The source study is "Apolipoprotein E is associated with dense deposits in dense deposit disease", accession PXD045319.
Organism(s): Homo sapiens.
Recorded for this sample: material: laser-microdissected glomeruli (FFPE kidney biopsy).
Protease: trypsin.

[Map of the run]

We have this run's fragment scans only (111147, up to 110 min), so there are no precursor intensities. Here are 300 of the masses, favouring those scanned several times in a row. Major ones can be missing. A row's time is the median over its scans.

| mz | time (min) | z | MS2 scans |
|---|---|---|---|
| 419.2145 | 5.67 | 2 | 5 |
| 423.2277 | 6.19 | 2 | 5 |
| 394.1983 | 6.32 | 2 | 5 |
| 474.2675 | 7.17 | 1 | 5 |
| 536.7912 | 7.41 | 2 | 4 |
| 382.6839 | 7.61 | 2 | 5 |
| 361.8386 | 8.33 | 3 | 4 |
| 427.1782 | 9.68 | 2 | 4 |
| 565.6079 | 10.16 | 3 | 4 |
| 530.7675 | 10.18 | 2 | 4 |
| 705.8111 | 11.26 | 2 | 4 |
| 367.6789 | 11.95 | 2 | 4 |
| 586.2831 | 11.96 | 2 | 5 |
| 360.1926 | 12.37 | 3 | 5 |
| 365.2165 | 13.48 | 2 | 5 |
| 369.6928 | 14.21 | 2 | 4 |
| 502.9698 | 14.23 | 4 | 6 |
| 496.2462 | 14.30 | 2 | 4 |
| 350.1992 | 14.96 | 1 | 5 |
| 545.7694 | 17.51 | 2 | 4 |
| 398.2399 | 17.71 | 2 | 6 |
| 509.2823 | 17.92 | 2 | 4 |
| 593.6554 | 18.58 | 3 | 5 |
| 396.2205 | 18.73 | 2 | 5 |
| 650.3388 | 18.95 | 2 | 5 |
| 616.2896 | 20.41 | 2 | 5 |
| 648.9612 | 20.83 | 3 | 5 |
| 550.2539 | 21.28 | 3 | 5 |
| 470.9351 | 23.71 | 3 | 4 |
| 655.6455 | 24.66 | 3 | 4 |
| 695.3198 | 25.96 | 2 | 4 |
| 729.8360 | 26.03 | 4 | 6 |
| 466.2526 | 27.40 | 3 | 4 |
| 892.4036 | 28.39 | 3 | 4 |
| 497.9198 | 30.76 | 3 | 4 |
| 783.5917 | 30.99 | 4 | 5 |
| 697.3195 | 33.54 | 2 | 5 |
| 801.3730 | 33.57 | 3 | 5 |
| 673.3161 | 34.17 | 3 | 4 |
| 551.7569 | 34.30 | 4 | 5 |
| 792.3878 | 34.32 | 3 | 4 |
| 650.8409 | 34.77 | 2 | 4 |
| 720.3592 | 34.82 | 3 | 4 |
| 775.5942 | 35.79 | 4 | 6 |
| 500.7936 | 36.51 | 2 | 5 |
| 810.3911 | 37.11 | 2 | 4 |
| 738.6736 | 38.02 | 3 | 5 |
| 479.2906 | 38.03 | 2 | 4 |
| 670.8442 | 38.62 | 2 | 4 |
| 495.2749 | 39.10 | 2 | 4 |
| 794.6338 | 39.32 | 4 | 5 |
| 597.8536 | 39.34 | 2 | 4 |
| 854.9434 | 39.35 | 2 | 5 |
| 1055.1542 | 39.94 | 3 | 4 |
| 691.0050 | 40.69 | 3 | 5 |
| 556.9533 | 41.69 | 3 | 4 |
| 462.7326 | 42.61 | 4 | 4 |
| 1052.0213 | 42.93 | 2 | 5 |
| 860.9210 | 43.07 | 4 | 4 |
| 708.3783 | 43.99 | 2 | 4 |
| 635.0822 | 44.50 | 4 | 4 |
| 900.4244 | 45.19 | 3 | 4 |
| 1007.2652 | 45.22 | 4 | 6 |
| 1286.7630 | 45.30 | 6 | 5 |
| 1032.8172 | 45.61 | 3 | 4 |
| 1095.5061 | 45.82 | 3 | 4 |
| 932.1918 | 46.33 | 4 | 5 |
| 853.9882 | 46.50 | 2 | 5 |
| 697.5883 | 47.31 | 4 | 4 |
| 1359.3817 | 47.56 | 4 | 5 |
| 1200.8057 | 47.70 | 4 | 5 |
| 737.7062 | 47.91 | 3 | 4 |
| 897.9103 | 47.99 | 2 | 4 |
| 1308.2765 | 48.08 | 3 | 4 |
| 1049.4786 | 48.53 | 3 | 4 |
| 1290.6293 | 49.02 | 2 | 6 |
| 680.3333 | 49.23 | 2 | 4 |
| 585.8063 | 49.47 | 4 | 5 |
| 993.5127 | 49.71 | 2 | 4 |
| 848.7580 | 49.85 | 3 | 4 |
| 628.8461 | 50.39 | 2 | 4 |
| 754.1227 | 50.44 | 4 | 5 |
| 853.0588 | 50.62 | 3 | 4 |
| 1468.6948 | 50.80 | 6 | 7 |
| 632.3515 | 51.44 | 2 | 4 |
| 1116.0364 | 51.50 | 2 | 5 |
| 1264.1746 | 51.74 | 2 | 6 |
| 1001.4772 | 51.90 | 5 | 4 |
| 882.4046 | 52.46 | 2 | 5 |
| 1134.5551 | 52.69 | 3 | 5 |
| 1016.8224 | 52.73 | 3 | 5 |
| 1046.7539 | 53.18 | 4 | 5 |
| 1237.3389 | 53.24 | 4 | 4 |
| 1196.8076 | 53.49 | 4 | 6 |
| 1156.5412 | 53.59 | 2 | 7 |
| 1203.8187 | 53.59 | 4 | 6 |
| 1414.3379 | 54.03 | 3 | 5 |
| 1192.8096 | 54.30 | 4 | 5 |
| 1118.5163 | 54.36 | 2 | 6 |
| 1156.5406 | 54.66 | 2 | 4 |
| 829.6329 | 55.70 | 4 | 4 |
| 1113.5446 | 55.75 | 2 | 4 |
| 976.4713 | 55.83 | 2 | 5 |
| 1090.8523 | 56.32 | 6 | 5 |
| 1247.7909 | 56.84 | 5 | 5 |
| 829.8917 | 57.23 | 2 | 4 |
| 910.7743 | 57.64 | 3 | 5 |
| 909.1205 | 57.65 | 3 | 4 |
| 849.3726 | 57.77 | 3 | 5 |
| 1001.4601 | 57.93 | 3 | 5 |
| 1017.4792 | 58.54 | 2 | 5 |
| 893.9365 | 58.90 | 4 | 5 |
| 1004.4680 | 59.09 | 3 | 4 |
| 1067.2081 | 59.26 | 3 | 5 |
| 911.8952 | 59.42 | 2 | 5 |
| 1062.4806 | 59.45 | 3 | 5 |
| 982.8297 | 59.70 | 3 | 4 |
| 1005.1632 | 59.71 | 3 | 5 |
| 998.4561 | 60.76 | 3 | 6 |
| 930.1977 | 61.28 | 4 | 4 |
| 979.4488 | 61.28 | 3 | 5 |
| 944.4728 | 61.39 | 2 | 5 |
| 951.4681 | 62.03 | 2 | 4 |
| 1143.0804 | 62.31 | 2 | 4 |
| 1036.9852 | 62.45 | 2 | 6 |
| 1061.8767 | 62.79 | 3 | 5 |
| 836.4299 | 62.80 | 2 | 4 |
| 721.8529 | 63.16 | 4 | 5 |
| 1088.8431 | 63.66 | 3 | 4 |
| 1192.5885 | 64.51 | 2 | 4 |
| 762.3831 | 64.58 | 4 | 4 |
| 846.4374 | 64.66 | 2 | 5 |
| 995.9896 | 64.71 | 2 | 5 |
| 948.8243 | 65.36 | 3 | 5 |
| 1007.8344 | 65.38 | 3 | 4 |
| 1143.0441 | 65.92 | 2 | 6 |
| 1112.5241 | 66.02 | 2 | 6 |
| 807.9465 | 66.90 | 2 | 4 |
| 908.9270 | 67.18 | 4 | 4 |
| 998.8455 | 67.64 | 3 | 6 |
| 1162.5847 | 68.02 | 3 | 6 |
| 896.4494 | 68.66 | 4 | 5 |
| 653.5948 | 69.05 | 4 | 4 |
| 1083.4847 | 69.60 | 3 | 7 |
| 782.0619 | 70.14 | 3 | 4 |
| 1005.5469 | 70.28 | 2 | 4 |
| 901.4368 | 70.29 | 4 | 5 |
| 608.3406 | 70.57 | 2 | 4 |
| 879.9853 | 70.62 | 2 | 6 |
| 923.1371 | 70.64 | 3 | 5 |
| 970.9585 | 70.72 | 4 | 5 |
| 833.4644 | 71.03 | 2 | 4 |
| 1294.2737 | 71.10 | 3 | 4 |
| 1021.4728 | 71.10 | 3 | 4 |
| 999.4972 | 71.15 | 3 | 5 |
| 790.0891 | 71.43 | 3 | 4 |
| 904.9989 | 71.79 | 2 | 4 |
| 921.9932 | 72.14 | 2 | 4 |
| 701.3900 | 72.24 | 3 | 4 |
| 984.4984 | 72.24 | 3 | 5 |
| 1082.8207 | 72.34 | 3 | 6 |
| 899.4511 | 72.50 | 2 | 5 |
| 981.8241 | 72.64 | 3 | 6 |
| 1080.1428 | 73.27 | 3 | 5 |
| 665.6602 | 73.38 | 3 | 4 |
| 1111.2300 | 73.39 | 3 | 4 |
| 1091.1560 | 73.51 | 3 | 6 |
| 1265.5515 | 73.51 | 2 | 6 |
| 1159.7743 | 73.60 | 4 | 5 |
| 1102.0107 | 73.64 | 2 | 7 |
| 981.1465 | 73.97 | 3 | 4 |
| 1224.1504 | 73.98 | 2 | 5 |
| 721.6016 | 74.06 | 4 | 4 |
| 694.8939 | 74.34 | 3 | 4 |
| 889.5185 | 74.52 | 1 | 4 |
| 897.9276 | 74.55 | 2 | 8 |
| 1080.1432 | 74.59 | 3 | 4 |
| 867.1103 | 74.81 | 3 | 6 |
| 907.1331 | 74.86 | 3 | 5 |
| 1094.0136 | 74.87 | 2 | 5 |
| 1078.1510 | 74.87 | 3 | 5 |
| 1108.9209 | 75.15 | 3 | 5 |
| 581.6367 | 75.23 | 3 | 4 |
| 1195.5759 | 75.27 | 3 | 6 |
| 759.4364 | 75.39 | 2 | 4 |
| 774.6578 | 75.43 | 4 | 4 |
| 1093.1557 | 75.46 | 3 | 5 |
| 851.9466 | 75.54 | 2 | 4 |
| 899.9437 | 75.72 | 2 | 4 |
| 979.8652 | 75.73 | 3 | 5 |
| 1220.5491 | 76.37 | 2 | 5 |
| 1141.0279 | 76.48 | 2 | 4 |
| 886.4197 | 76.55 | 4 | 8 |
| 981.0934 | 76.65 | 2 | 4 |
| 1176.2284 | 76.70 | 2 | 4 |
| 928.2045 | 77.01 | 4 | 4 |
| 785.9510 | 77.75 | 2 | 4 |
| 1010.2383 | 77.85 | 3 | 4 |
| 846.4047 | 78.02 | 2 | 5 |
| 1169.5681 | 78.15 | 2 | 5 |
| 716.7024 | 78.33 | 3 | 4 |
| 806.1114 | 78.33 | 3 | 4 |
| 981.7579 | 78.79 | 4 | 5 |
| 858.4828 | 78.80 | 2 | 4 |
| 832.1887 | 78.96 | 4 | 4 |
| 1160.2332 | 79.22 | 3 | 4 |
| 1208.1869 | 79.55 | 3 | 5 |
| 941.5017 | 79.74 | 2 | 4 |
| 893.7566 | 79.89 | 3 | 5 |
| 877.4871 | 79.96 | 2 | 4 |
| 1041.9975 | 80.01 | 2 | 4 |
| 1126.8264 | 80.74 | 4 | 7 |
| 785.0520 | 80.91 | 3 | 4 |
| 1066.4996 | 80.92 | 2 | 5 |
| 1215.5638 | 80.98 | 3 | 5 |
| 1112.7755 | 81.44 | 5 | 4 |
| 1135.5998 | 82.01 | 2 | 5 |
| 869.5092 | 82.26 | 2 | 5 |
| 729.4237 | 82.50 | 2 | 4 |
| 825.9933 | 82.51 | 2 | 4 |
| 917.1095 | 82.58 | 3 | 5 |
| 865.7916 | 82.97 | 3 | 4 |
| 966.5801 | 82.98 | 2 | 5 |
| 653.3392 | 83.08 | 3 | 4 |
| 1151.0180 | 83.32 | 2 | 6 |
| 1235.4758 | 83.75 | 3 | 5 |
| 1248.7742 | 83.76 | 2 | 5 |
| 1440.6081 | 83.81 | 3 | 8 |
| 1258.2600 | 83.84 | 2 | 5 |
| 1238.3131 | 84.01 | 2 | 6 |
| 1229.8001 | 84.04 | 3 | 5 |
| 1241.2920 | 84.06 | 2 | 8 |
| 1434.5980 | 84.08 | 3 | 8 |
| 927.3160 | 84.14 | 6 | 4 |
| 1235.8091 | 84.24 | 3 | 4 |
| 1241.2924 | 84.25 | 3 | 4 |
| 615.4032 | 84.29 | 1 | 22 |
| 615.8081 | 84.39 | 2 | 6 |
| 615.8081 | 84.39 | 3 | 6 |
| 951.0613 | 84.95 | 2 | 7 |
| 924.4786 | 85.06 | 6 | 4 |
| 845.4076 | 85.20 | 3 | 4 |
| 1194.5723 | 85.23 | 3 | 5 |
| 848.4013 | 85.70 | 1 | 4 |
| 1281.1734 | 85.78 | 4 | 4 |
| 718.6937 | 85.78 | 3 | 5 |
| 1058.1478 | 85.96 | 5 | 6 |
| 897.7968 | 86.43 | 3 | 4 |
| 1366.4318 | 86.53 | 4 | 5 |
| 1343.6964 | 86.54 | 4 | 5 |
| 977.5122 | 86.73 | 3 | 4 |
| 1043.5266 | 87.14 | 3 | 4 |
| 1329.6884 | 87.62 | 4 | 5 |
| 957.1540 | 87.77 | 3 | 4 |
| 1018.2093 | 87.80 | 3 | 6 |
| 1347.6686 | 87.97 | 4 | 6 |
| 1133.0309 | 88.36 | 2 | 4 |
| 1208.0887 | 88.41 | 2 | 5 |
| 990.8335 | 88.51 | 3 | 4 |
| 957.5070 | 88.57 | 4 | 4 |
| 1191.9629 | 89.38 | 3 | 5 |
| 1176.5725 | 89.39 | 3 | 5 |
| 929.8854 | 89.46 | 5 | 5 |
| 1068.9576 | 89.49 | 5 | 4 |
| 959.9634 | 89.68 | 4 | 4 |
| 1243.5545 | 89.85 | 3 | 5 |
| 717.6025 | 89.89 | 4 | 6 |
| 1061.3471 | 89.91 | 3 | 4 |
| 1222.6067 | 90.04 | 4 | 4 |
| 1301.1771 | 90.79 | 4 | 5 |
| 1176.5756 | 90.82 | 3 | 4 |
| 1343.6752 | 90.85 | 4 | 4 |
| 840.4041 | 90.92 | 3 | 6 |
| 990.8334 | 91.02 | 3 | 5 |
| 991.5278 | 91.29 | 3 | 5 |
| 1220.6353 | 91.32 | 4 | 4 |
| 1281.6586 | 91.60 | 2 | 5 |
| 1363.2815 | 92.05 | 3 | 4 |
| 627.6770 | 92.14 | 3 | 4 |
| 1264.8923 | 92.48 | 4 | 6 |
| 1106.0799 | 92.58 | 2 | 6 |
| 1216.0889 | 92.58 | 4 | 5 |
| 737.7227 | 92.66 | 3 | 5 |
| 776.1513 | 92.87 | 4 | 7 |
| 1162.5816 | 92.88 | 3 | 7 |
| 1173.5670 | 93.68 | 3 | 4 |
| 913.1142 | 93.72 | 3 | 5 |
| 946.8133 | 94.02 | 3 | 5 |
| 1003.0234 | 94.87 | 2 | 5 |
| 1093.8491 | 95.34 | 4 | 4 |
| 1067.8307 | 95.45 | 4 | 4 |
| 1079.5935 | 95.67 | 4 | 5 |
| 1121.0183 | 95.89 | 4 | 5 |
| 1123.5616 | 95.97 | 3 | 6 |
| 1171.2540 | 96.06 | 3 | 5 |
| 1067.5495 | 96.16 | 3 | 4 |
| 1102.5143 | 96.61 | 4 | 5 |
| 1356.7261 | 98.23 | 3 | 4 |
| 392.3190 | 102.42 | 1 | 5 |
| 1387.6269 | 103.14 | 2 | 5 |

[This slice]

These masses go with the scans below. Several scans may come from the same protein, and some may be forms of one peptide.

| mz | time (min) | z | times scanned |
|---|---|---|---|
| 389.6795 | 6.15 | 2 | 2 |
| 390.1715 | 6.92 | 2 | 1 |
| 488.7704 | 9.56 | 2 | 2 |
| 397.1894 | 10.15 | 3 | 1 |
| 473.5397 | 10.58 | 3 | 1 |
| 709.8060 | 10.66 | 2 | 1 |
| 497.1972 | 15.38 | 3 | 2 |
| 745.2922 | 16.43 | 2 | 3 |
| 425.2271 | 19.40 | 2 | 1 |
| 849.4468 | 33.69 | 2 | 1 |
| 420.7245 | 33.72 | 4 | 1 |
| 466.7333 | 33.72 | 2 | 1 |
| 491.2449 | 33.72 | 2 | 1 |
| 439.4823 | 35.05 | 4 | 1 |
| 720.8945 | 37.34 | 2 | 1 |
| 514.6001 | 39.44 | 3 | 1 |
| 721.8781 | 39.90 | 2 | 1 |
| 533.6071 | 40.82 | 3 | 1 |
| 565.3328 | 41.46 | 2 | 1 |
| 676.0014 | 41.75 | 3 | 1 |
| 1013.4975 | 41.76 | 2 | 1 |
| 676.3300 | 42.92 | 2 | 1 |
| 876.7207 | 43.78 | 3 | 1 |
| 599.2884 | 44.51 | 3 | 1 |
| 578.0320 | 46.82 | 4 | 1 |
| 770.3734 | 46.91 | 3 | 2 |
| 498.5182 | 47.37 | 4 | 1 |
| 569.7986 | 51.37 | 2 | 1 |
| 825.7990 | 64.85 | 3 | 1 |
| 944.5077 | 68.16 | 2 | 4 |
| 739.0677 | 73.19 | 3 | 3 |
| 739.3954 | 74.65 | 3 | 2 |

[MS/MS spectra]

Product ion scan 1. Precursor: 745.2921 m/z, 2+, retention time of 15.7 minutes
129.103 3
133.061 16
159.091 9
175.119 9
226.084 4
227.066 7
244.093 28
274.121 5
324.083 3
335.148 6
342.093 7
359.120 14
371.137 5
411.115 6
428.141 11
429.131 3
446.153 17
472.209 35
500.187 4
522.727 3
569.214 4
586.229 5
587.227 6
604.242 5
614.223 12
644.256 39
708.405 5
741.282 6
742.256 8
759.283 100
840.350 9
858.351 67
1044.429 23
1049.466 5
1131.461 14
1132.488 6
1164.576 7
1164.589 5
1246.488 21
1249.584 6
Peaks accounted for:
  159.091 imm(W)
  175.119 y1
  226.084 b2-18
  227.066 b2-17
  244.093 b2
  274.121 SW internal
  335.148 y2
  342.093 b3-17
  359.120 b3
  371.137 y6-18(2+)
  428.141 b4-18
  446.153 b4
  472.209 y3
  587.227 y4
  614.223 b5-18
  644.256 y5
  742.256 y6-17
  759.283 y6
  840.350 y7-18
  858.351 y7
  1044.429 y8
  1131.461 y9
  1246.488 y10
Peptide matches: {"DQDSWVDGDHC[Carbamidomethyl]R": "99%"}
From: Protein kinase C-binding protein NELL1 (NELL1, Q92832)

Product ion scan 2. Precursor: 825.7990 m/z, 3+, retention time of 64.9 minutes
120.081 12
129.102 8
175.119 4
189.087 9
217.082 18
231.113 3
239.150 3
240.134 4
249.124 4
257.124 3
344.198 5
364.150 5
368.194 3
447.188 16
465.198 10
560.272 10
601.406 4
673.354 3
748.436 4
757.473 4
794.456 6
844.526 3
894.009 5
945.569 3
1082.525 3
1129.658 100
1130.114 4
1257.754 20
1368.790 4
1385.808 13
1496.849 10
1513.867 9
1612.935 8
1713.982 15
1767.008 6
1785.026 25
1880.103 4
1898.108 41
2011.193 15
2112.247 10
Peaks accounted for:
  120.081 imm(F)
  175.119 y1
  189.087 a2
  217.082 b2
  231.113 FT-18 internal
  249.124 FT internal
  257.124 QQ internal
  364.150 b3
  447.188 b4-18
  465.198 b4
  560.272 b5-18
  601.406 y5
  673.354 b6-18
  748.436 y14-18(2+)
  844.526 y8
  945.569 y9
  1129.658 y11
  1257.754 y12
  1368.790 y13-17
  1385.808 y13
  1496.849 y14-17
  1513.867 y14
  1612.935 y15
  1713.982 y16
  1767.008 y17-18
  1785.026 y17
  1880.103 y18-18
  1898.108 y18
  2011.193 y19
  2112.247 y20
Peptide matches: {"SEFTILATVQQKPSTSGVILSIR": "99%"}
From: Protein kinase C-binding protein NELL1 (NELL1, Q92832)

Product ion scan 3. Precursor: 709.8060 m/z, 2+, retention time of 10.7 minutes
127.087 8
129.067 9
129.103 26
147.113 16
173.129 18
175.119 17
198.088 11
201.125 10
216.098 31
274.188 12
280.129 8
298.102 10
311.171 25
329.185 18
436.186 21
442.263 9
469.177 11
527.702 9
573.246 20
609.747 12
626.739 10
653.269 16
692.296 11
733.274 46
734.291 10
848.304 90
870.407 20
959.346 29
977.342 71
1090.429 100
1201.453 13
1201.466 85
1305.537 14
Peaks accounted for:
  129.103 y1-18
  147.113 y1
  173.129 a2
  198.088 SQ-18 internal
  201.125 b2
  216.098 SQ internal
  311.171 b3-18
  329.185 b3
  436.186 y3
  442.263 b4
  573.246 y4
  609.747 y9(2+)
  653.269 y10(2+)
  733.274 y5
  848.304 y6
  959.346 y7-18
  977.342 y7
  1090.429 y8
  1201.466 y9-17
  1305.537 y10
Peptide matches: {"LSQLEN[Deamidated]C[Carbamidomethyl]HC[Carbamidomethyl]EK": "99%"}
From: Protein kinase C-binding protein NELL1 (NELL1, Q92832)

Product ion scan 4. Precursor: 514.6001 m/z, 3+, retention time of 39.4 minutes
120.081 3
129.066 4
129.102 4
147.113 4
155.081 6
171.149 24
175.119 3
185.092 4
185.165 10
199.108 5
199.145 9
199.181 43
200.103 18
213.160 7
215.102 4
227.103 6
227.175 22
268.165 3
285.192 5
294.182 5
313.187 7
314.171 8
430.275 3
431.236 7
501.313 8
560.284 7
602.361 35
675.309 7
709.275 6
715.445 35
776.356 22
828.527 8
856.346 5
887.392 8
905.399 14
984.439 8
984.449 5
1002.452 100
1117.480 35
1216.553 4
Peaks accounted for:
  120.081 imm(F)
  129.102 y1-18
  147.113 y1
  171.149 VV-28 internal
  185.165 LV-28 internal
  199.108 PE-28 internal
  199.145 VV internal
  199.181 a2
  213.160 LV internal
  215.102 VD internal
  227.103 PE internal
  227.175 b2
  294.182 y2
  314.171 VVD internal
  431.236 y3
  560.284 y4
  675.309 y5
  709.275 PETDEH internal
  776.356 y6
  887.392 y7-18
  905.399 y7
  984.439 y8-18
  1002.452 y8
  1117.480 y9
  1216.553 y10
Peptide matches: {"LLVVDPETDEHFK": "99%"}
From: Na(+)/H(+) exchange regulatory cofactor NHE-RF2 (NHERF2, Q15599)
Likely also present: GAALITAVGVR, charge 2, m/z 514.32; its peaks: b2 129.066, y1 175.119, b3 200.103, b4 313.187, y4 430.275, y5 501.313, y6 602.361, y7 715.445, y8 828.527

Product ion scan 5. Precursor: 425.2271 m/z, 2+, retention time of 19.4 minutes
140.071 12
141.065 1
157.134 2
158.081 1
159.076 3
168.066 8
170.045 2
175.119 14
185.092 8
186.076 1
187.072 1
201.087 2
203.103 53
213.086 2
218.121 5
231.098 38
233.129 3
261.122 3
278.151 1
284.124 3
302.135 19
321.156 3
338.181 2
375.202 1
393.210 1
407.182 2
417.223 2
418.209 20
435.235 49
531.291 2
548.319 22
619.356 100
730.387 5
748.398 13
Peaks accounted for:
  175.119 y1
  201.087 EA internal
  203.103 a2
  213.086 b2-18
  231.098 b2
  233.129 PY-28 internal
  261.122 PY internal
  284.124 b3-18
  302.135 b3
  321.156 y2-17
  338.181 y2
  417.223 y3-18
  418.209 y3-17
  435.235 y3
  531.291 y4-17
  548.319 y4
  619.356 y5
  730.387 y6-18
  748.398 y6
Peptide matches: {"TEALPYR": "99%"}
From: Protein kinase C-binding protein NELL1 (NELL1, Q92832)

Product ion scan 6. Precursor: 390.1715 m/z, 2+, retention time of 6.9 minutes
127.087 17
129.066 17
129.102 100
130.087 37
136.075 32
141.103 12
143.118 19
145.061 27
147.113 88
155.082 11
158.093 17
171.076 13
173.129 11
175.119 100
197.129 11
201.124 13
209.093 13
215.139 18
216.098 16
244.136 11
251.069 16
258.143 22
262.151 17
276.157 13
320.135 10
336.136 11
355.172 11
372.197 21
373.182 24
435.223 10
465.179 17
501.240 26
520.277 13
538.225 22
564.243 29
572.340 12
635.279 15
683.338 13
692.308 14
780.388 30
Peaks accounted for: no assignments
Peptide matches: unassigned

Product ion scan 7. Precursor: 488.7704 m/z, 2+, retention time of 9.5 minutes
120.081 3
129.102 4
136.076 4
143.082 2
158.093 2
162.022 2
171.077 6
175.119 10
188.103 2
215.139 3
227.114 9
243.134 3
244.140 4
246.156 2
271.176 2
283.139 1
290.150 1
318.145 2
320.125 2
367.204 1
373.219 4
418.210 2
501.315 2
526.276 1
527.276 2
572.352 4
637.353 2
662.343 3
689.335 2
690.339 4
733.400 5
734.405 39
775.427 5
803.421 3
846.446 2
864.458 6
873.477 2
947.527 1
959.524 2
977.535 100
Peaks accounted for:
  136.076 imm(Y)
  158.093 y1-17
  175.119 y1
  227.114 b2-17
  244.140 b2
  271.176 y2-17
  367.204 y6(2+)
  526.276 b5
  689.335 b6
  733.400 y6
Peptide matches: {"SRPGQYIR": "99%"}
From: Na(+)/H(+) exchange regulatory cofactor NHE-RF2 (NHERF2, Q15599)

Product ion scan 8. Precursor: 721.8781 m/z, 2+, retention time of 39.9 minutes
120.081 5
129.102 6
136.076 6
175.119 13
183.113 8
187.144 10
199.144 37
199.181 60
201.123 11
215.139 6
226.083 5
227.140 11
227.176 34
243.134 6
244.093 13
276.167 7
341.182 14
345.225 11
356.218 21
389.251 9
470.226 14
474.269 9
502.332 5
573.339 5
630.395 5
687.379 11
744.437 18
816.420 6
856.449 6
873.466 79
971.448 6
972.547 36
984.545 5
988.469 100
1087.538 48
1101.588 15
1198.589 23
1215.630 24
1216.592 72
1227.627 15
Peaks accounted for:
  175.119 y1
  199.181 a2
  215.139 IE-28 internal
  227.176 b2
  243.134 IE internal
  244.093 Q[Deamidated]N internal
  345.225 y3
  356.218 b3
  474.269 y4
  573.339 y5
  687.379 y6
  816.420 y7
  971.448 y9-17
  988.469 y9
  1087.538 y10
  1216.592 y11
Peptide matches: {"LIEVN[Deamidated]GQ[Deamidated]NVEGLR": "90%", "LIEVN[Deamidated]GQN[Deamidated]VEGLR": "5%"}
Same sequence; the site is what is uncertain.
From: Na(+)/H(+) exchange regulatory cofactor NHE-RF2 (NHERF2, Q15599)

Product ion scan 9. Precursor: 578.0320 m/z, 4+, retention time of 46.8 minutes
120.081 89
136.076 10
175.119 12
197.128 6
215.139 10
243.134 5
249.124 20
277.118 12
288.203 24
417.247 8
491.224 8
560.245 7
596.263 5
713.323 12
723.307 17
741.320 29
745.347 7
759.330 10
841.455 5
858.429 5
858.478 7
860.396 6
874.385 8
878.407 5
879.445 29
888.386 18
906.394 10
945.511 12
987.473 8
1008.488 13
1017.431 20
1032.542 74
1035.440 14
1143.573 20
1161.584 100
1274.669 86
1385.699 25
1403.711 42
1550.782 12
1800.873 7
Peaks accounted for:
  120.081 imm(F)
  136.076 imm(Y)
  175.119 y1
  215.139 a2
  243.134 b2
  249.124 FE-28 internal
  277.118 FE internal
  288.203 y2
  417.247 y3
  491.224 b4-18
  596.263 b5
  741.320 b6-18
  759.330 b6
  841.455 y7-17
  858.478 y7
  878.407 a7
  888.386 b7-18
  906.394 b7
  945.511 y8
  1017.431 b8-18
  1032.542 y9
  1035.440 b8
  1143.573 y10-18
  1161.584 y10
  1274.669 y11
  1385.699 y12-18
  1403.711 y12
  1550.782 y13
  1800.873 y15
Peptide matches: {"ELEHSYFELESSGLRDEIR": "99%"}
From: Protein kinase C-binding protein NELL1 (NELL1, Q92832)

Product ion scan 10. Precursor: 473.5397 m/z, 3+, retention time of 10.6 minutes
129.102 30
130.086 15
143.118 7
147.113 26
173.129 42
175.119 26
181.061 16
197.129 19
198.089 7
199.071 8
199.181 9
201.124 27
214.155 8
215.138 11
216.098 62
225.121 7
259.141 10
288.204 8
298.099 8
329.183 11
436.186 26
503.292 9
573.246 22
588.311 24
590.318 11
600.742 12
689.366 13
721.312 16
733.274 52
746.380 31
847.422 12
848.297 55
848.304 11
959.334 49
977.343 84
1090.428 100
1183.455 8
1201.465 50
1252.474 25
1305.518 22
The same neutral mass as scan 3, in a different charge state and at about the same time. Recurring here: that scan's y1, y3, y4, y5, y6, y7, y8 and y10.
Peaks accounted for:
  129.102 y1-18
  130.086 y1-17
  147.113 y1
  173.129 a2
  198.089 SQ-18 internal
  201.124 b2
  216.098 SQ internal
  298.099 C[Carbamidomethyl]H internal
  329.183 b3
  436.186 y3
  573.246 y4
  600.742 y9-18(2+)
  733.274 y5
  848.304 y6
  959.334 y7-18
  977.343 y7
  1090.428 y8
  1201.465 y9-17
  1305.518 y10
Peptide matches: {"LSQLEN[Deamidated]C[Carbamidomethyl]HC[Carbamidomethyl]EK": "99%"}
From: Protein kinase C-binding protein NELL1 (NELL1, Q92832)

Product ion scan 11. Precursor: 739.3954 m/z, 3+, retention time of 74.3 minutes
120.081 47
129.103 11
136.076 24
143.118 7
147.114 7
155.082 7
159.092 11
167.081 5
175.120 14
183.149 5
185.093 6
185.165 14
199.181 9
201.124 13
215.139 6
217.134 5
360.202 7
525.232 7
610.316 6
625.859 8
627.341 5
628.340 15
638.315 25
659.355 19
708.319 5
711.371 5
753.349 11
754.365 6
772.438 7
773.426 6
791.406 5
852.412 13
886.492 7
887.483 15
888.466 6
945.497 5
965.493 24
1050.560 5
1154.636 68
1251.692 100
Peaks accounted for:
  155.082 PG internal
  159.092 imm(W)
  175.120 y1
  185.165 a2
  360.202 y3
  525.232 PPDTN internal
  638.315 PPDTNL internal
  659.355 y5
  772.438 y6
  852.412 b8
  887.483 y7
  965.493 b9
  1050.560 y19-17(2+)
  1154.636 y10
  1251.692 y11
Peptide matches: {"VIDPPDTNLPPGIN[Deamidated]LWLGQR": "85%"}
From: Protein kinase C-binding protein NELL1 (NELL1, Q92832)

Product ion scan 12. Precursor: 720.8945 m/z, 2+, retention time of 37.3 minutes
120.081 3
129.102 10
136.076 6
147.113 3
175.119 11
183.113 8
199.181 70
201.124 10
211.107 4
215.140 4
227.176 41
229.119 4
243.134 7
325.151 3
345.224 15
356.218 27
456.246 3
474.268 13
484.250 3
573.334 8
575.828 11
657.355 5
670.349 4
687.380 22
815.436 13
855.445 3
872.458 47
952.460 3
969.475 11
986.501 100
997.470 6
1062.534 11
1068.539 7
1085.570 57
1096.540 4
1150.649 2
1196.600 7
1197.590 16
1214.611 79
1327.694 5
Relative to scan 8, the neutral mass is about 1.97 Da lighter. Recurring here: scan 8's b2, b3, y1, y3, y4, y5 and y6. Moved by the same mass: scan 8's y9 to 986.501, y10 to 1085.570, y11 to 1214.611.
Peaks accounted for:
  175.119 y1
  199.181 a2
  201.124 EV-28 internal
  211.107 EV-18 internal
  215.140 IE-28 internal
  227.176 b2
  229.119 EV internal
  243.134 IE internal
  345.224 y3
  356.218 b3
  456.246 IEVN internal
  474.268 y4
  573.334 y5
  670.349 y6-17
  687.380 y6
  815.436 y7
  872.458 y8
  969.475 y9-17
  986.501 y9
  1068.539 y10-17
  1085.570 y10
  1196.600 y11-18
  1197.590 y11-17
  1214.611 y11
  1327.694 y12
Peptide matches: {"LIEVNGQNVEGLR": "99%"}
From: Na(+)/H(+) exchange regulatory cofactor NHE-RF2 (NHERF2, Q15599)

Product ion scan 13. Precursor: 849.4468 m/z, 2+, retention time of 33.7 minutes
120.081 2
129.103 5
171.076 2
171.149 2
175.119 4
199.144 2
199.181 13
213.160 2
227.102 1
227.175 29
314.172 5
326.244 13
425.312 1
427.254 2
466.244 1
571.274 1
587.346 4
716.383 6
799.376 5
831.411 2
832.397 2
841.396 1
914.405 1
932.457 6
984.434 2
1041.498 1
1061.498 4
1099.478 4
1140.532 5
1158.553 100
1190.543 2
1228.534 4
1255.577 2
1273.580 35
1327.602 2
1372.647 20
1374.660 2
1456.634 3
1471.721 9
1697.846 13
Relative to scan 4, this peptide measures about 156.10 Da heavier. Shared peaks include scan 4's b2. Moved by the same mass: scan 4's y3 to 587.346 (y4 here), y4 to 716.383 (y5 here), y5 to 831.411 (y6 here), y6 to 932.457 (y7 here), y7 to 1061.498 (y8 here).
Peaks accounted for:
  120.081 imm(F)
  171.149 VV-28 internal
  175.119 y1
  199.144 VV internal
  199.181 a2
  213.160 LV internal
  227.102 PE internal
  227.175 b2
  314.172 VVD internal
  326.244 b3
  425.312 b4
  427.254 LVVD internal
  587.346 y4
  716.383 y5
  831.411 y6
  932.457 y7
  1061.498 y8
  1158.553 y9
  1255.577 y10-18
  1273.580 y10
  1372.647 y11
  1471.721 y12
Peptide matches: {"LLVVDPETDEHFKR": "99%"}
From: Na(+)/H(+) exchange regulatory cofactor NHE-RF2 (NHERF2, Q15599)

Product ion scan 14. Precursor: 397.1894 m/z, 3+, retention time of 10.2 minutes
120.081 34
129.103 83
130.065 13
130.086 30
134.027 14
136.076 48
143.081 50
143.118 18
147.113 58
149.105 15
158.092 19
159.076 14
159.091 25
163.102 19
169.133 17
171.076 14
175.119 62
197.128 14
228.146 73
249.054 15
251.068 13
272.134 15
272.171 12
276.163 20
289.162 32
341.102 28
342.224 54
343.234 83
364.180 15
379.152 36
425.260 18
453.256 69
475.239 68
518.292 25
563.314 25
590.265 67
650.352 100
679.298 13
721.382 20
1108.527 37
Peaks accounted for:
  158.092 y1-17
  159.091 imm(W)
  163.102 b3(2+)
  175.119 y1
  228.146 b2
  272.134 y2-17
  289.162 y2
  425.260 a4
  453.256 b4
  475.239 y3
  590.265 y4
Peptide matches: {"RAPQM[Oxidation]DWNR": "99%"}
From: Na(+)/H(+) exchange regulatory cofactor NHE-RF2 (NHERF2, Q15599)

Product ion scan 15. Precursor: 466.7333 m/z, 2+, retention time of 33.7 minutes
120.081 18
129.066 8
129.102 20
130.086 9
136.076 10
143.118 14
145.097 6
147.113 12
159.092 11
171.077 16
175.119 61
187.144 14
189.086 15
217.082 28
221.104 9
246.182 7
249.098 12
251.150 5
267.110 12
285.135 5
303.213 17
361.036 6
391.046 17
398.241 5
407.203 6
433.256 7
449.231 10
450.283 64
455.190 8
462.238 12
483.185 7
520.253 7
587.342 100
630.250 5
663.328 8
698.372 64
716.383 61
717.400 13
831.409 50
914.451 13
Against scan 13, the neutral mass is about 765.43 Da lighter. Shared peaks include that scan's y1, y4, y5 and y6.
Peaks accounted for:
  120.081 imm(F)
  175.119 y1
  189.086 a2
  217.082 b2
  249.098 EH-18 internal
  267.110 EH internal
  285.135 HF internal
  303.213 y2
  407.203 y6-18(2+)
  433.256 y3-17
  450.283 y3
  455.190 a4
  483.185 b4
  587.342 y4
  630.250 b5
  698.372 y5-18
  716.383 y5
  831.409 y6
Peptide matches: {"TDEHFKR": "99%"}
From: Na(+)/H(+) exchange regulatory cofactor NHE-RF2 (NHERF2, Q15599)

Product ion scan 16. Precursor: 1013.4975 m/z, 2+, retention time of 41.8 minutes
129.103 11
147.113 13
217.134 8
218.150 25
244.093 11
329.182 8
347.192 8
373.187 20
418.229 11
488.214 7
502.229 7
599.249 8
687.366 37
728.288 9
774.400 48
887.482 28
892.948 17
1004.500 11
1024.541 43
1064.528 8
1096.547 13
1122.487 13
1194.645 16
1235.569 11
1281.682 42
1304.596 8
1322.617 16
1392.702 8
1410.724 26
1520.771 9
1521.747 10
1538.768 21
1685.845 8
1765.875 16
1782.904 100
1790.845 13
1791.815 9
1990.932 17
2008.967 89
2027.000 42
Peaks accounted for:
  129.103 y1-18
  147.113 y1
  218.150 y2
  244.093 b2
  329.182 y3-18
  347.192 y3
  373.187 PFQ internal
  418.229 y4
  488.214 b4
  502.229 PFQE internal
  599.249 b5-17
  687.366 y7
  728.288 b6-17
  774.400 y8
  887.482 y9
  1004.500 precursor-18(2+)
  1024.541 y10
  1122.487 b10-17
  1194.645 y12
  1235.569 b11-17
  1281.682 y13
  1392.702 y14-18
  1410.724 y14
  1520.771 y15-18
  1521.747 y15-17
  1538.768 y15
  1685.845 y16
  1765.875 y17-17
  1782.904 y17
  1790.845 b17-18
  1791.815 b17-17
Peptide matches: {"QDPFQESGLHLSPTAAEAK": "99%"}
From: Na(+)/H(+) exchange regulatory cofactor NHE-RF2 (NHERF2, Q15599)

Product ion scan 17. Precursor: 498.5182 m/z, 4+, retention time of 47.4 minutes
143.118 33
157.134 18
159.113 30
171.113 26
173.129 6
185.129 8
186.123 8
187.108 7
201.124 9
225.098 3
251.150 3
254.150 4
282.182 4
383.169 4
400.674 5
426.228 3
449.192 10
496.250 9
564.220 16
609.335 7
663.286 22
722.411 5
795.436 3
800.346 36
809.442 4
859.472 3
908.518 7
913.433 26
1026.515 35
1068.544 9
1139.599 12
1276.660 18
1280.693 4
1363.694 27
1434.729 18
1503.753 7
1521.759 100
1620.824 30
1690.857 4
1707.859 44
Peaks accounted for:
  143.118 a2
  157.134 AL-28 internal
  159.113 SV-28 internal
  171.113 b2
  173.129 LS-28 internal
  185.129 AL internal
  187.108 SV internal
  201.124 LS internal
  225.098 y3(2+)
  251.150 HL internal
  383.169 SASH internal
  400.674 y6(2+)
  426.228 y10(3+)
  449.192 y3
  564.220 y4
  663.286 y5
  800.346 y6
  913.433 y7
  1026.515 y8
  1139.599 y9
  1276.660 y10
  1363.694 y11
  1434.729 y12
  1503.753 y13-18
  1521.759 y13
  1620.824 y14
  1707.859 y15
Peptide matches: {"VALSVSASHLLLHVDC[Carbamidomethyl]NR": "99%"}
From: Protein kinase C-binding protein NELL1 (NELL1, Q92832)

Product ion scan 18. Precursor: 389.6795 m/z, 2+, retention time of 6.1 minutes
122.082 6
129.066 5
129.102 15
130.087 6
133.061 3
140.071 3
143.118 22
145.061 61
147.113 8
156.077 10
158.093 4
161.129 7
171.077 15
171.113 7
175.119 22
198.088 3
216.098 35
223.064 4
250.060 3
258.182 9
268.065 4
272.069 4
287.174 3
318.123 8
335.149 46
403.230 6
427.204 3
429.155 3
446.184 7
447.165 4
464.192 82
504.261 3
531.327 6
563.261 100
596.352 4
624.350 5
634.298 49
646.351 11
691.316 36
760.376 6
Peaks accounted for:
  129.066 GA internal
  143.118 AV-28 internal
  145.061 b2
  158.093 y1-17
  171.113 AV internal
  175.119 y1
  198.088 b3-18
  216.098 b3
  318.123 y2-17
  335.149 y2
  446.184 y3-18
  447.165 y3-17
  464.192 y3
  563.261 y4
  634.298 y5
  691.316 y6
Peptide matches: {"SGAVEC[Carbamidomethyl]R": "99%"}
From: Protein kinase C-binding protein NELL1 (NELL1, Q92832)

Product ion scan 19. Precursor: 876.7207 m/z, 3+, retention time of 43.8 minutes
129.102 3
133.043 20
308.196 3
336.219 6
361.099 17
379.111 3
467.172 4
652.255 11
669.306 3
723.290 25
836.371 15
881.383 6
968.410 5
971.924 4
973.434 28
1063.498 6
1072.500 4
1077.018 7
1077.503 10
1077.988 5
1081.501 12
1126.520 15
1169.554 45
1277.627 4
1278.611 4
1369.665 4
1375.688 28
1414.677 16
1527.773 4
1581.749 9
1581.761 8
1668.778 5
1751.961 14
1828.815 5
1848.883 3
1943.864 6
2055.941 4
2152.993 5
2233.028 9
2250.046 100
Peaks accounted for:
  129.102 y1-18
  133.043 imm(C(cam))
  308.196 PPL internal
  361.099 b3-18
  379.111 b3
  467.172 y3
  652.255 y5
  669.306 PPLNC[Carbamidomethyl]S internal
  723.290 y6
  836.371 y7
  971.924 y17(2+)
  973.434 y8
  1072.500 y9
  1081.501 b20(2+)
  1169.554 y10
  1369.665 y12
  1581.749 y14
  1668.778 y15
  1828.815 y16
  2055.941 y18
  2152.993 y19
  2233.028 y20-17
  2250.046 y20
Peptide matches: {"MSC[Carbamidomethyl]PPLNC[Carbamidomethyl]SPDSLPVHIAGQC[Carbamidomethyl]C[Carbamidomethyl]K": "99%"}
From: Protein kinase C-binding protein NELL1 (NELL1, Q92832)

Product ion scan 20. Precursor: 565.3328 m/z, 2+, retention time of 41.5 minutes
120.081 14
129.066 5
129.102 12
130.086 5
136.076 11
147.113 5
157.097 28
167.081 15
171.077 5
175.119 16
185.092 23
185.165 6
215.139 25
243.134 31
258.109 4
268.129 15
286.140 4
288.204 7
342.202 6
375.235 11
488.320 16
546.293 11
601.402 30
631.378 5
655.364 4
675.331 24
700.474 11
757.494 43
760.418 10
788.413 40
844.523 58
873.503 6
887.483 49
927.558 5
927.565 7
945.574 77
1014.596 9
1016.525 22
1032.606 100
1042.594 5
Relative to scan 2, the neutral mass is about 1345.72 Da lighter. The peaks in common include that scan's y1, y5, y8 and y9.
Peaks accounted for:
  157.097 a2
  167.081 b2-18
  175.119 y1
  185.092 b2
  268.129 b3-18
  286.140 b3
  288.204 y2
  375.235 y3
  488.320 y4
  601.402 y5
  700.474 y6
  757.494 y7
  844.523 y8
  927.565 y9-18
  945.574 y9
  1014.596 y10-18
  1032.606 y10
Peptide matches: {"PSTSGVILSIR": "99%"}
From: Protein kinase C-binding protein NELL1 (NELL1, Q92832)

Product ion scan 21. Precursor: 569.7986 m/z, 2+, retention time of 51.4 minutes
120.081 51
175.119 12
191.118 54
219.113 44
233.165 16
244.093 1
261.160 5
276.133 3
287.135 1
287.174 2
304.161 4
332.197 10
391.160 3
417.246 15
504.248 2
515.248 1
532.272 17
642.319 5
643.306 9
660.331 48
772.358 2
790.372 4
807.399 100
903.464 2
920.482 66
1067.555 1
Peaks accounted for:
  120.081 imm(F)
  175.119 y1
  191.118 a2
  219.113 b2
  233.165 FL-28 internal
  244.093 QD internal
  261.160 FL internal
  276.133 FQ internal
  287.135 y2-17
  304.161 y2
  332.197 b3
  391.160 FQD internal
  417.246 y3
  504.248 LFQD internal
  515.248 y4-17
  532.272 y4
  642.319 y5-18
  643.306 y5-17
  660.331 y5
  790.372 y6-17
  807.399 y6
  903.464 y7-17
  920.482 y7
  1067.555 y8
Peptide matches: {"AFLFQDIER": "99%"}
From: Protein kinase C-binding protein NELL1 (NELL1, Q92832)

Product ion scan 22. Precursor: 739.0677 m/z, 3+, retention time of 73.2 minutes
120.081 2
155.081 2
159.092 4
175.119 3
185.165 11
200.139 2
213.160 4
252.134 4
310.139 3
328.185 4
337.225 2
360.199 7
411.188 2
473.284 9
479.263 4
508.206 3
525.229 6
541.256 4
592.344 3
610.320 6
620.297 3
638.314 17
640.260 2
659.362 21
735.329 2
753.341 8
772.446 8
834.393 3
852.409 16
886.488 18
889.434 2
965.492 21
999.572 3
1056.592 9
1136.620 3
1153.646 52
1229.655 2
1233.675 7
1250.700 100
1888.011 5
Compared with scan 11, this peptide measures about 0.98 Da lighter. The peaks in common include that scan's b8, b9, y1, y3, y5 and y6. Moved by the same mass: that scan's y7 to 886.488, y10 to 1153.646, y11 to 1250.700.
Peaks accounted for:
  155.081 PG internal
  159.092 imm(W)
  175.119 y1
  185.165 a2
  213.160 b2
  252.134 PPG internal
  310.139 DPP internal
  328.185 b3
  360.199 y3
  411.188 PPDT internal
  473.284 y4
  479.263 PPGIN internal
  525.229 PPDTN internal
  592.344 PPGINL internal
  638.314 PPDTNL internal
  659.362 y5
  772.446 y6
  834.393 b8-18
  852.409 b8
  886.488 y7
  965.492 b9
  999.572 y8
  1056.592 y9
  1136.620 y10-17
  1153.646 y10
  1233.675 y11-17
  1250.700 y11
  1888.011 y17
Peptide matches: {"VIDPPDTNLPPGINLWLGQR": "99%"}
From: Protein kinase C-binding protein NELL1 (NELL1, Q92832)

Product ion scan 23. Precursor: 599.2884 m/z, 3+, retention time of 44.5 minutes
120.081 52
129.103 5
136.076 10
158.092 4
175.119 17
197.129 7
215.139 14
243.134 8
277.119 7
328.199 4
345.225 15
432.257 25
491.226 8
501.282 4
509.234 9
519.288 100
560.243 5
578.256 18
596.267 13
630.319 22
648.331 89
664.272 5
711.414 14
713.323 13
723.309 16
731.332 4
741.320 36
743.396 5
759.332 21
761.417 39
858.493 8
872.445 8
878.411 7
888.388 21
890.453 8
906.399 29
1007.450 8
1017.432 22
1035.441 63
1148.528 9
Against scan 9, the neutral mass is about 513.26 Da lighter. The peaks in common include scan 9's b2, b5, b6, b7, b8 and y1. Shifted by that mass: scan 9's y7 to 345.225 (y3 here), y8 to 432.257 (y4 here), y9 to 519.288 (y5 here), y10 to 648.331 (y6 here), y11 to 761.417 (y7 here).
Peaks accounted for:
  120.081 imm(F)
  136.076 imm(Y)
  158.092 y1-17
  175.119 y1
  215.139 a2
  243.134 b2
  277.119 FE internal
  328.199 y3-17
  345.225 y3
  432.257 y4
  491.226 b4-18
  501.282 y5-18
  509.234 b4
  519.288 y5
  578.256 b5-18
  596.267 b5
  630.319 y6-18
  648.331 y6
  731.332 a6
  741.320 b6-18
  759.332 b6
  761.417 y7
  872.445 y8-18
  888.388 b7-18
  890.453 y8
  906.399 b7
  1007.450 a8
  1017.432 b8-18
  1035.441 b8
  1148.528 b9
Peptide matches: {"ELEHSYFELESSGLR": "99%"}
From: Protein kinase C-binding protein NELL1 (NELL1, Q92832)

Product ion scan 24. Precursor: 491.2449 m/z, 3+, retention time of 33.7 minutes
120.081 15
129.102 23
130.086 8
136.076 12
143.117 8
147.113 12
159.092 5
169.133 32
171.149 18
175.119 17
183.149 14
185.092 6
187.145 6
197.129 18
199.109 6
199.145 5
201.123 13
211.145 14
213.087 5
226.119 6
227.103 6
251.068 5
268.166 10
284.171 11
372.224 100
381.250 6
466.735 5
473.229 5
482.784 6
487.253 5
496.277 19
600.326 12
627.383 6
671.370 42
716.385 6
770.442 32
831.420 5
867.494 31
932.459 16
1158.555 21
Relative to scan 13, this peptide measures about 226.17 Da lighter. Shared peaks include scan 13's y1, y5, y6, y7 and y9. Moved by the same mass: scan 13's b4 to 199.145 (b2 here).
Peaks accounted for:
  120.081 imm(F)
  171.149 a2
  175.119 y1
  199.145 b2
  466.735 y7(2+)
  716.385 y5
  831.420 y6
  932.459 y7
  1158.555 y9
Peptide matches: {"VVDPETDEHFKR": "99%"}
From: Na(+)/H(+) exchange regulatory cofactor NHE-RF2 (NHERF2, Q15599)

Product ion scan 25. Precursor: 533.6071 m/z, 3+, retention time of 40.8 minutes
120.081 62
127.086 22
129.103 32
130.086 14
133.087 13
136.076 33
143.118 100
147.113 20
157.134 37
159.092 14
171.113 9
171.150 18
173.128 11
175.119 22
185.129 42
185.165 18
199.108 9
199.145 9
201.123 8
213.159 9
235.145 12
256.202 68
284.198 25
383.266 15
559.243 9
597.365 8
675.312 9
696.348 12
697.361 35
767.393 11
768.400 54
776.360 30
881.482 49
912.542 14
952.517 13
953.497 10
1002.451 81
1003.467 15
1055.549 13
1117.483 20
Against scan 4, this peptide measures about 57.02 Da heavier. Recurring here: scan 4's y1, y5, y6, y8 and y9. Shifted by that mass: scan 4's b2 to 284.198.
Peaks accounted for:
  120.081 imm(F)
  129.103 y1-18
  130.086 y1-17
  143.118 a1
  147.113 y1
  171.113 b1
  171.150 VV-28 internal
  185.165 LV-28 internal
  199.145 VV internal
  213.159 LV internal
  256.202 a2
  284.198 b2
  383.266 b3
  559.243 y9(2+)
  597.365 b5
  675.312 y5
  776.360 y6
  1002.451 y8
  1117.483 y9
Peptide matches: {"[Carbamidomethyl]-LLVVDPETDEHFK": "85%"}
From: Na(+)/H(+) exchange regulatory cofactor NHE-RF2 (NHERF2, Q15599)

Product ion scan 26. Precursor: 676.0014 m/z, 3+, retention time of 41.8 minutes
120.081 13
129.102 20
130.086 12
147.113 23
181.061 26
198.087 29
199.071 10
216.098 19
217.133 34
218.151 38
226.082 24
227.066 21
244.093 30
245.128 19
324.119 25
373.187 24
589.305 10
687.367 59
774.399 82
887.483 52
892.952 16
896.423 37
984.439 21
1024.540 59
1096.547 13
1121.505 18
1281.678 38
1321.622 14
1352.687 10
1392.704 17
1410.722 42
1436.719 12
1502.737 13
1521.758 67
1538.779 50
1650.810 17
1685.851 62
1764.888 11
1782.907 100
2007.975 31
The same neutral mass as scan 16, in a different charge state and at about the same time. The peaks in common include scan 16's y8, y9, y10, y13, y14, y15, y16 and y17.
Peaks accounted for:
  120.081 imm(F)
  129.102 y1-18
  130.086 y1-17
  147.113 y1
  216.098 a2
  217.133 PF-28 internal
  218.151 y2
  226.082 b2-18
  227.066 b2-17
  244.093 b2
  245.128 PF internal
  324.119 b3-17
  373.187 PFQ internal
  687.367 y7
  774.399 y8
  887.483 y9
  984.439 b9-18
  1024.540 y10
  1121.505 b10-18
  1281.678 y13
  1321.622 b12-18
  1392.704 y14-18
  1410.722 y14
  1521.758 y15-17
  1538.779 y15
  1685.851 y16
  1764.888 y17-18
  1782.907 y17
Peptide matches: {"QDPFQESGLHLSPTAAEAK": "99%"}
From: Na(+)/H(+) exchange regulatory cofactor NHE-RF2 (NHERF2, Q15599)

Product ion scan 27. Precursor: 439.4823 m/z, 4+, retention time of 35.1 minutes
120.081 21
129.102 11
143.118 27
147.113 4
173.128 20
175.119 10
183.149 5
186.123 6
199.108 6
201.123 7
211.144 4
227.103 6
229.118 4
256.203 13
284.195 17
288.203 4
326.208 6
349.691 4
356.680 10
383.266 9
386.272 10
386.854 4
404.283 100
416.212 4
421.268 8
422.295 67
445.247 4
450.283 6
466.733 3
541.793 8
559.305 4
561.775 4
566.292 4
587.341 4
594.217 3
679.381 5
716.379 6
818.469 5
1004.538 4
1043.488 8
Compared with scan 13, this peptide measures about 57.02 Da heavier. Recurring here: that scan's y1, y4 and y5. Shifted by that mass: scan 13's b2 to 284.195, b3 to 383.266.
Peaks accounted for:
  120.081 imm(F)
  143.118 a1
  175.119 y1
  256.203 a2
  284.195 b2
  349.691 y5-18(2+)
  383.266 b3
  386.854 y9(3+)
  416.212 y6(2+)
  450.283 y3
  466.733 y7(2+)
  587.341 y4
  716.379 y5
  1043.488 y8-18
Peptide matches: {"[Carbamidomethyl]-LLVVDPETDEHFKR": "70%"}
From: Na(+)/H(+) exchange regulatory cofactor NHE-RF2 (NHERF2, Q15599), if the peptide is right

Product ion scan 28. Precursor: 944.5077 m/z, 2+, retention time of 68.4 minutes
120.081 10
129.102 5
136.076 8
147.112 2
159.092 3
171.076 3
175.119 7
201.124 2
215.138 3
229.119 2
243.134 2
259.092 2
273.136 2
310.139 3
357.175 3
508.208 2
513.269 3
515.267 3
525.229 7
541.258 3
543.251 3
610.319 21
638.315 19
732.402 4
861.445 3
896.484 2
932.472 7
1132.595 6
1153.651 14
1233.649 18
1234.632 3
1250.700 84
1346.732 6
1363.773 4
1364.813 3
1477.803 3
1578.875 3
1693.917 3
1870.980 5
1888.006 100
Compared with scan 22, this peptide measures about 327.18 Da lighter. Recurring here: scan 22's y1, y10 and y11. Shifted by that mass: scan 22's b8 to 525.229 (b5 here), b9 to 638.315 (b6 here).
Peaks accounted for:
  159.092 imm(W)
  175.119 y1
  310.139 b3
  508.208 b5-17
  525.229 b5
  541.258 PDTNL internal
  610.319 a6
  638.315 b6
  1153.651 y10
  1250.700 y11
  1363.773 y12
  1578.875 y14
  1693.917 y15
  1888.006 precursor
Peptide matches: {"PPDTNLPPGINLWLGQR": "90%"}
From: Protein kinase C-binding protein NELL1 (NELL1, Q92832)

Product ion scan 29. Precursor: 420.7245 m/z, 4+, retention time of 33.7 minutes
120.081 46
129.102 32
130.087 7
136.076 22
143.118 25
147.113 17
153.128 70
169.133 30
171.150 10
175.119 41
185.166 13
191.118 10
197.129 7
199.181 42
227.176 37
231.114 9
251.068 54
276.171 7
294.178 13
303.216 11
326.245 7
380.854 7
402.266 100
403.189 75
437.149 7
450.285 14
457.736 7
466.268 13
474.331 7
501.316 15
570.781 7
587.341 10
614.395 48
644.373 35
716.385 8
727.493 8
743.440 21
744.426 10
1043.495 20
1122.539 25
Peaks accounted for:
  120.081 imm(F)
  175.119 y1
  199.181 a2
  227.176 b2
  294.178 y4(2+)
  303.216 y2
  326.245 b3
  380.854 y9(3+)
  450.285 y3
  457.736 y7(2+)
  570.781 y9(2+)
  587.341 y4
  716.385 y5
  1043.495 y8
  1122.539 y9-18
Peptide matches: {"LLVVDPET[Dehydrated]DEHFKR": "40%", "LLVVDPETD[Dehydrated]EHFKR": "35%", "LLVVDPE[Dehydrated]TDEHFKR": "5%"}
Same sequence; the site is what is uncertain.
From: Na(+)/H(+) exchange regulatory cofactor NHE-RF2 (NHERF2, Q15599)

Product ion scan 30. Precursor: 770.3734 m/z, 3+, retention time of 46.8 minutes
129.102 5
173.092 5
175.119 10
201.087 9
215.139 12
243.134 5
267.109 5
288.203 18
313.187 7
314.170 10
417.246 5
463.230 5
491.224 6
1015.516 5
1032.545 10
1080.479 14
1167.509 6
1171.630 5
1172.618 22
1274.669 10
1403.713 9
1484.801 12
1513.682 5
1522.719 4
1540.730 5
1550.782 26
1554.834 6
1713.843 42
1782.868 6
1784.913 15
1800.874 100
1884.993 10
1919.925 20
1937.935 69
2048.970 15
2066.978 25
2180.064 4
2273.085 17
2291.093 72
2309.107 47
Same neutral mass as scan 9, in a different charge state and at about the same time. The peaks in common include that scan's y1, y2, y3, y9, y11, y12, y13 and y15.
Peaks accounted for:
  175.119 y1
  215.139 a2
  243.134 b2
  267.109 EH internal
  288.203 y2
  417.246 y3
  491.224 b4-18
  1015.516 y9-17
  1032.545 y9
  1274.669 y11
  1403.713 y12
  1550.782 y13
  1713.843 y14
  1782.868 y15-18
  1800.874 y15
  1919.925 y16-18
  1937.935 y16
  2048.970 y17-18
  2066.978 y17
  2180.064 y18
  2309.107 precursor
Peptide matches: {"ELEHSYFELESSGLRDEIR": "99%"}
From: Protein kinase C-binding protein NELL1 (NELL1, Q92832)

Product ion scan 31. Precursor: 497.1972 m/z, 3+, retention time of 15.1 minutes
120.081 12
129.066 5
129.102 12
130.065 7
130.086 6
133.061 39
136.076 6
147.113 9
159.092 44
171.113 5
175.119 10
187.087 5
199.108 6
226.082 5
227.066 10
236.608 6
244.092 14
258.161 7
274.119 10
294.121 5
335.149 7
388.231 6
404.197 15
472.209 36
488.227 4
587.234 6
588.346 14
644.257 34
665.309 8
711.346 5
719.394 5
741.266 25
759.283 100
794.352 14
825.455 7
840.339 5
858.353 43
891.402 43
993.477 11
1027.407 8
Same neutral mass as scan 1, at another charge. Shared peaks include scan 1's b2, y1, y2, y3, y4, y5, y6 and y7.
Peaks accounted for:
  159.092 imm(W)
  175.119 y1
  226.082 b2-18
  227.066 b2-17
  236.608 y3(2+)
  244.092 b2
  274.119 SW internal
  294.121 y4(2+)
  335.149 y2
  472.209 y3
  587.234 y4
  644.257 y5
  741.266 y6-18
  759.283 y6
  840.339 y7-18
  858.353 y7
  1027.407 y8-17
Peptide matches: {"DQDSWVDGDHC[Carbamidomethyl]R": "99%"}
From: Protein kinase C-binding protein NELL1 (NELL1, Q92832)

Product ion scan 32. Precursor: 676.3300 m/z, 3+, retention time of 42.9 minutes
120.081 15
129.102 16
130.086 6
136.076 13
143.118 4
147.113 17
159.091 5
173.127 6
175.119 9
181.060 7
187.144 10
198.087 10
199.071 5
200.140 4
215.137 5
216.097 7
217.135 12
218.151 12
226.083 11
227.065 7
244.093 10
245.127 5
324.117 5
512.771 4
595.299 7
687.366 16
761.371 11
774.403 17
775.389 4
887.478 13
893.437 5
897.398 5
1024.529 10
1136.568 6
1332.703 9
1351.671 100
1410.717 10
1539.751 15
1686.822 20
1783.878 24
Against scan 26, the neutral mass is about 0.99 Da heavier. Shared peaks include scan 26's b2, y1, y2, y7, y8, y9, y10 and y14. Moved by the same mass: scan 26's y15 to 1539.751, y16 to 1686.822, y17 to 1783.878.
Peaks accounted for:
  120.081 imm(F)
  129.102 y1-18
  130.086 y1-17
  147.113 y1
  200.140 y2-18
  216.097 a2
  217.135 PF-28 internal
  218.151 y2
  226.083 b2-18
  227.065 b2-17
  244.093 b2
  245.127 PF internal
  324.117 b3-17
  512.771 y10(2+)
  595.299 y17(3+)
  687.366 y7
  761.371 y15-18(2+)
  774.403 y8
  887.478 y9
  1024.529 y10
  1410.717 y14
  1539.751 y15
  1686.822 y16
  1783.878 y17
Peptide matches: {"QDPFQ[Deamidated]ESGLHLSPTAAEAK": "90%"}
From: Na(+)/H(+) exchange regulatory cofactor NHE-RF2 (NHERF2, Q15599)

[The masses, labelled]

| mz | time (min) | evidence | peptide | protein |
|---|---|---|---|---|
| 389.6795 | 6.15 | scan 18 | SGAVEC[Carbamidomethyl]R | NELL1 |
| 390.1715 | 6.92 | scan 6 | unlabelled | - |
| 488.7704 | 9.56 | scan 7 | SRPGQYIR | NHERF2 |
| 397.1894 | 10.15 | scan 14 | RAPQM[Oxidation]DWNR | NHERF2 |
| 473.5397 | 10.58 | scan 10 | LSQLEN[Deamidated]C[Carbamidomethyl]HC[Carbamidomethyl]EK | NELL1 |
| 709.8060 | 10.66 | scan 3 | LSQLEN[Deamidated]C[Carbamidomethyl]HC[Carbamidomethyl]EK | NELL1 |
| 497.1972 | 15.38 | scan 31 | DQDSWVDGDHC[Carbamidomethyl]R | NELL1 |
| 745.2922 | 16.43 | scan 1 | DQDSWVDGDHC[Carbamidomethyl]R | NELL1 |
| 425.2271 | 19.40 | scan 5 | TEALPYR | NELL1 |
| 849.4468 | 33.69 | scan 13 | LLVVDPETDEHFKR | NHERF2 |
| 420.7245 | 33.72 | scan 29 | LLVVDPET[Dehydrated]DEHFKR (site uncertain) | NHERF2 |
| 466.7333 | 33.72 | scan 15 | TDEHFKR | NHERF2 |
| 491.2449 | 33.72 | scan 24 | VVDPETDEHFKR | NHERF2 |
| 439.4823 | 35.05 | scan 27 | [Carbamidomethyl]-LLVVDPETDEHFKR (uncertain) | NHERF2, if the peptide is right |
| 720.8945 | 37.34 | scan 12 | LIEVNGQNVEGLR | NHERF2 |
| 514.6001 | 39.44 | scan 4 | LLVVDPETDEHFK | NHERF2 |
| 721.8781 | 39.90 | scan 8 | LIEVN[Deamidated]GQ[Deamidated]NVEGLR (site uncertain) | NHERF2 |
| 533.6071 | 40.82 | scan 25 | [Carbamidomethyl]-LLVVDPETDEHFK | NHERF2 |
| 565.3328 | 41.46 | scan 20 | PSTSGVILSIR | NELL1 |
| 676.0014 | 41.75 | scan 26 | QDPFQESGLHLSPTAAEAK | NHERF2 |
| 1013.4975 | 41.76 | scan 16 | QDPFQESGLHLSPTAAEAK | NHERF2 |
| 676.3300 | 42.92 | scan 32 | QDPFQ[Deamidated]ESGLHLSPTAAEAK | NHERF2 |
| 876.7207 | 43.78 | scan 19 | MSC[Carbamidomethyl]PPLNC[Carbamidomethyl]SPDSLPVHIAGQC[Carbamidomethyl]C[Carbamidomethyl]K | NELL1 |
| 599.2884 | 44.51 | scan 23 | ELEHSYFELESSGLR | NELL1 |
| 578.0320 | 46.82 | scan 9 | ELEHSYFELESSGLRDEIR | NELL1 |
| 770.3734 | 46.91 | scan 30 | ELEHSYFELESSGLRDEIR | NELL1 |
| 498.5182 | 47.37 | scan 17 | VALSVSASHLLLHVDC[Carbamidomethyl]NR | NELL1 |
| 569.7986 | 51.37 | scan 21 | AFLFQDIER | NELL1 |
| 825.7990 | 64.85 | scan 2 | SEFTILATVQQKPSTSGVILSIR | NELL1 |
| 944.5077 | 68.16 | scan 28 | PPDTNLPPGINLWLGQR | NELL1 |
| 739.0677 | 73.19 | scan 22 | VIDPPDTNLPPGINLWLGQR | NELL1 |
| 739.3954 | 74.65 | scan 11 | VIDPPDTNLPPGIN[Deamidated]LWLGQR | NELL1 |

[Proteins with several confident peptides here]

- Scans 1, 2, 3, 5, 9, 10, 11, 17, 18, 19, 20, 21, 22, 23, 28, 30 and 31: 13 peptides of Protein kinase C-binding protein NELL1 (NELL1, Q92832). These scans cover residues 57-65, 85-126, 137-143, 152-169, 174-193, 261-271, 282-293, 299-305 and 307-329 of its 810 residues.
- Scans 4, 7, 8, 12, 13, 14, 15, 16, 24, 25, 26, 29 and 32: 8 peptides of Na(+)/H(+) exchange regulatory cofactor NHE-RF2 (NHERF2, Q15599). These scans cover residues 170-177, 196-208, 225-238, 292-310 and 321-329 of its 337 residues. Scan 27 may belong here too.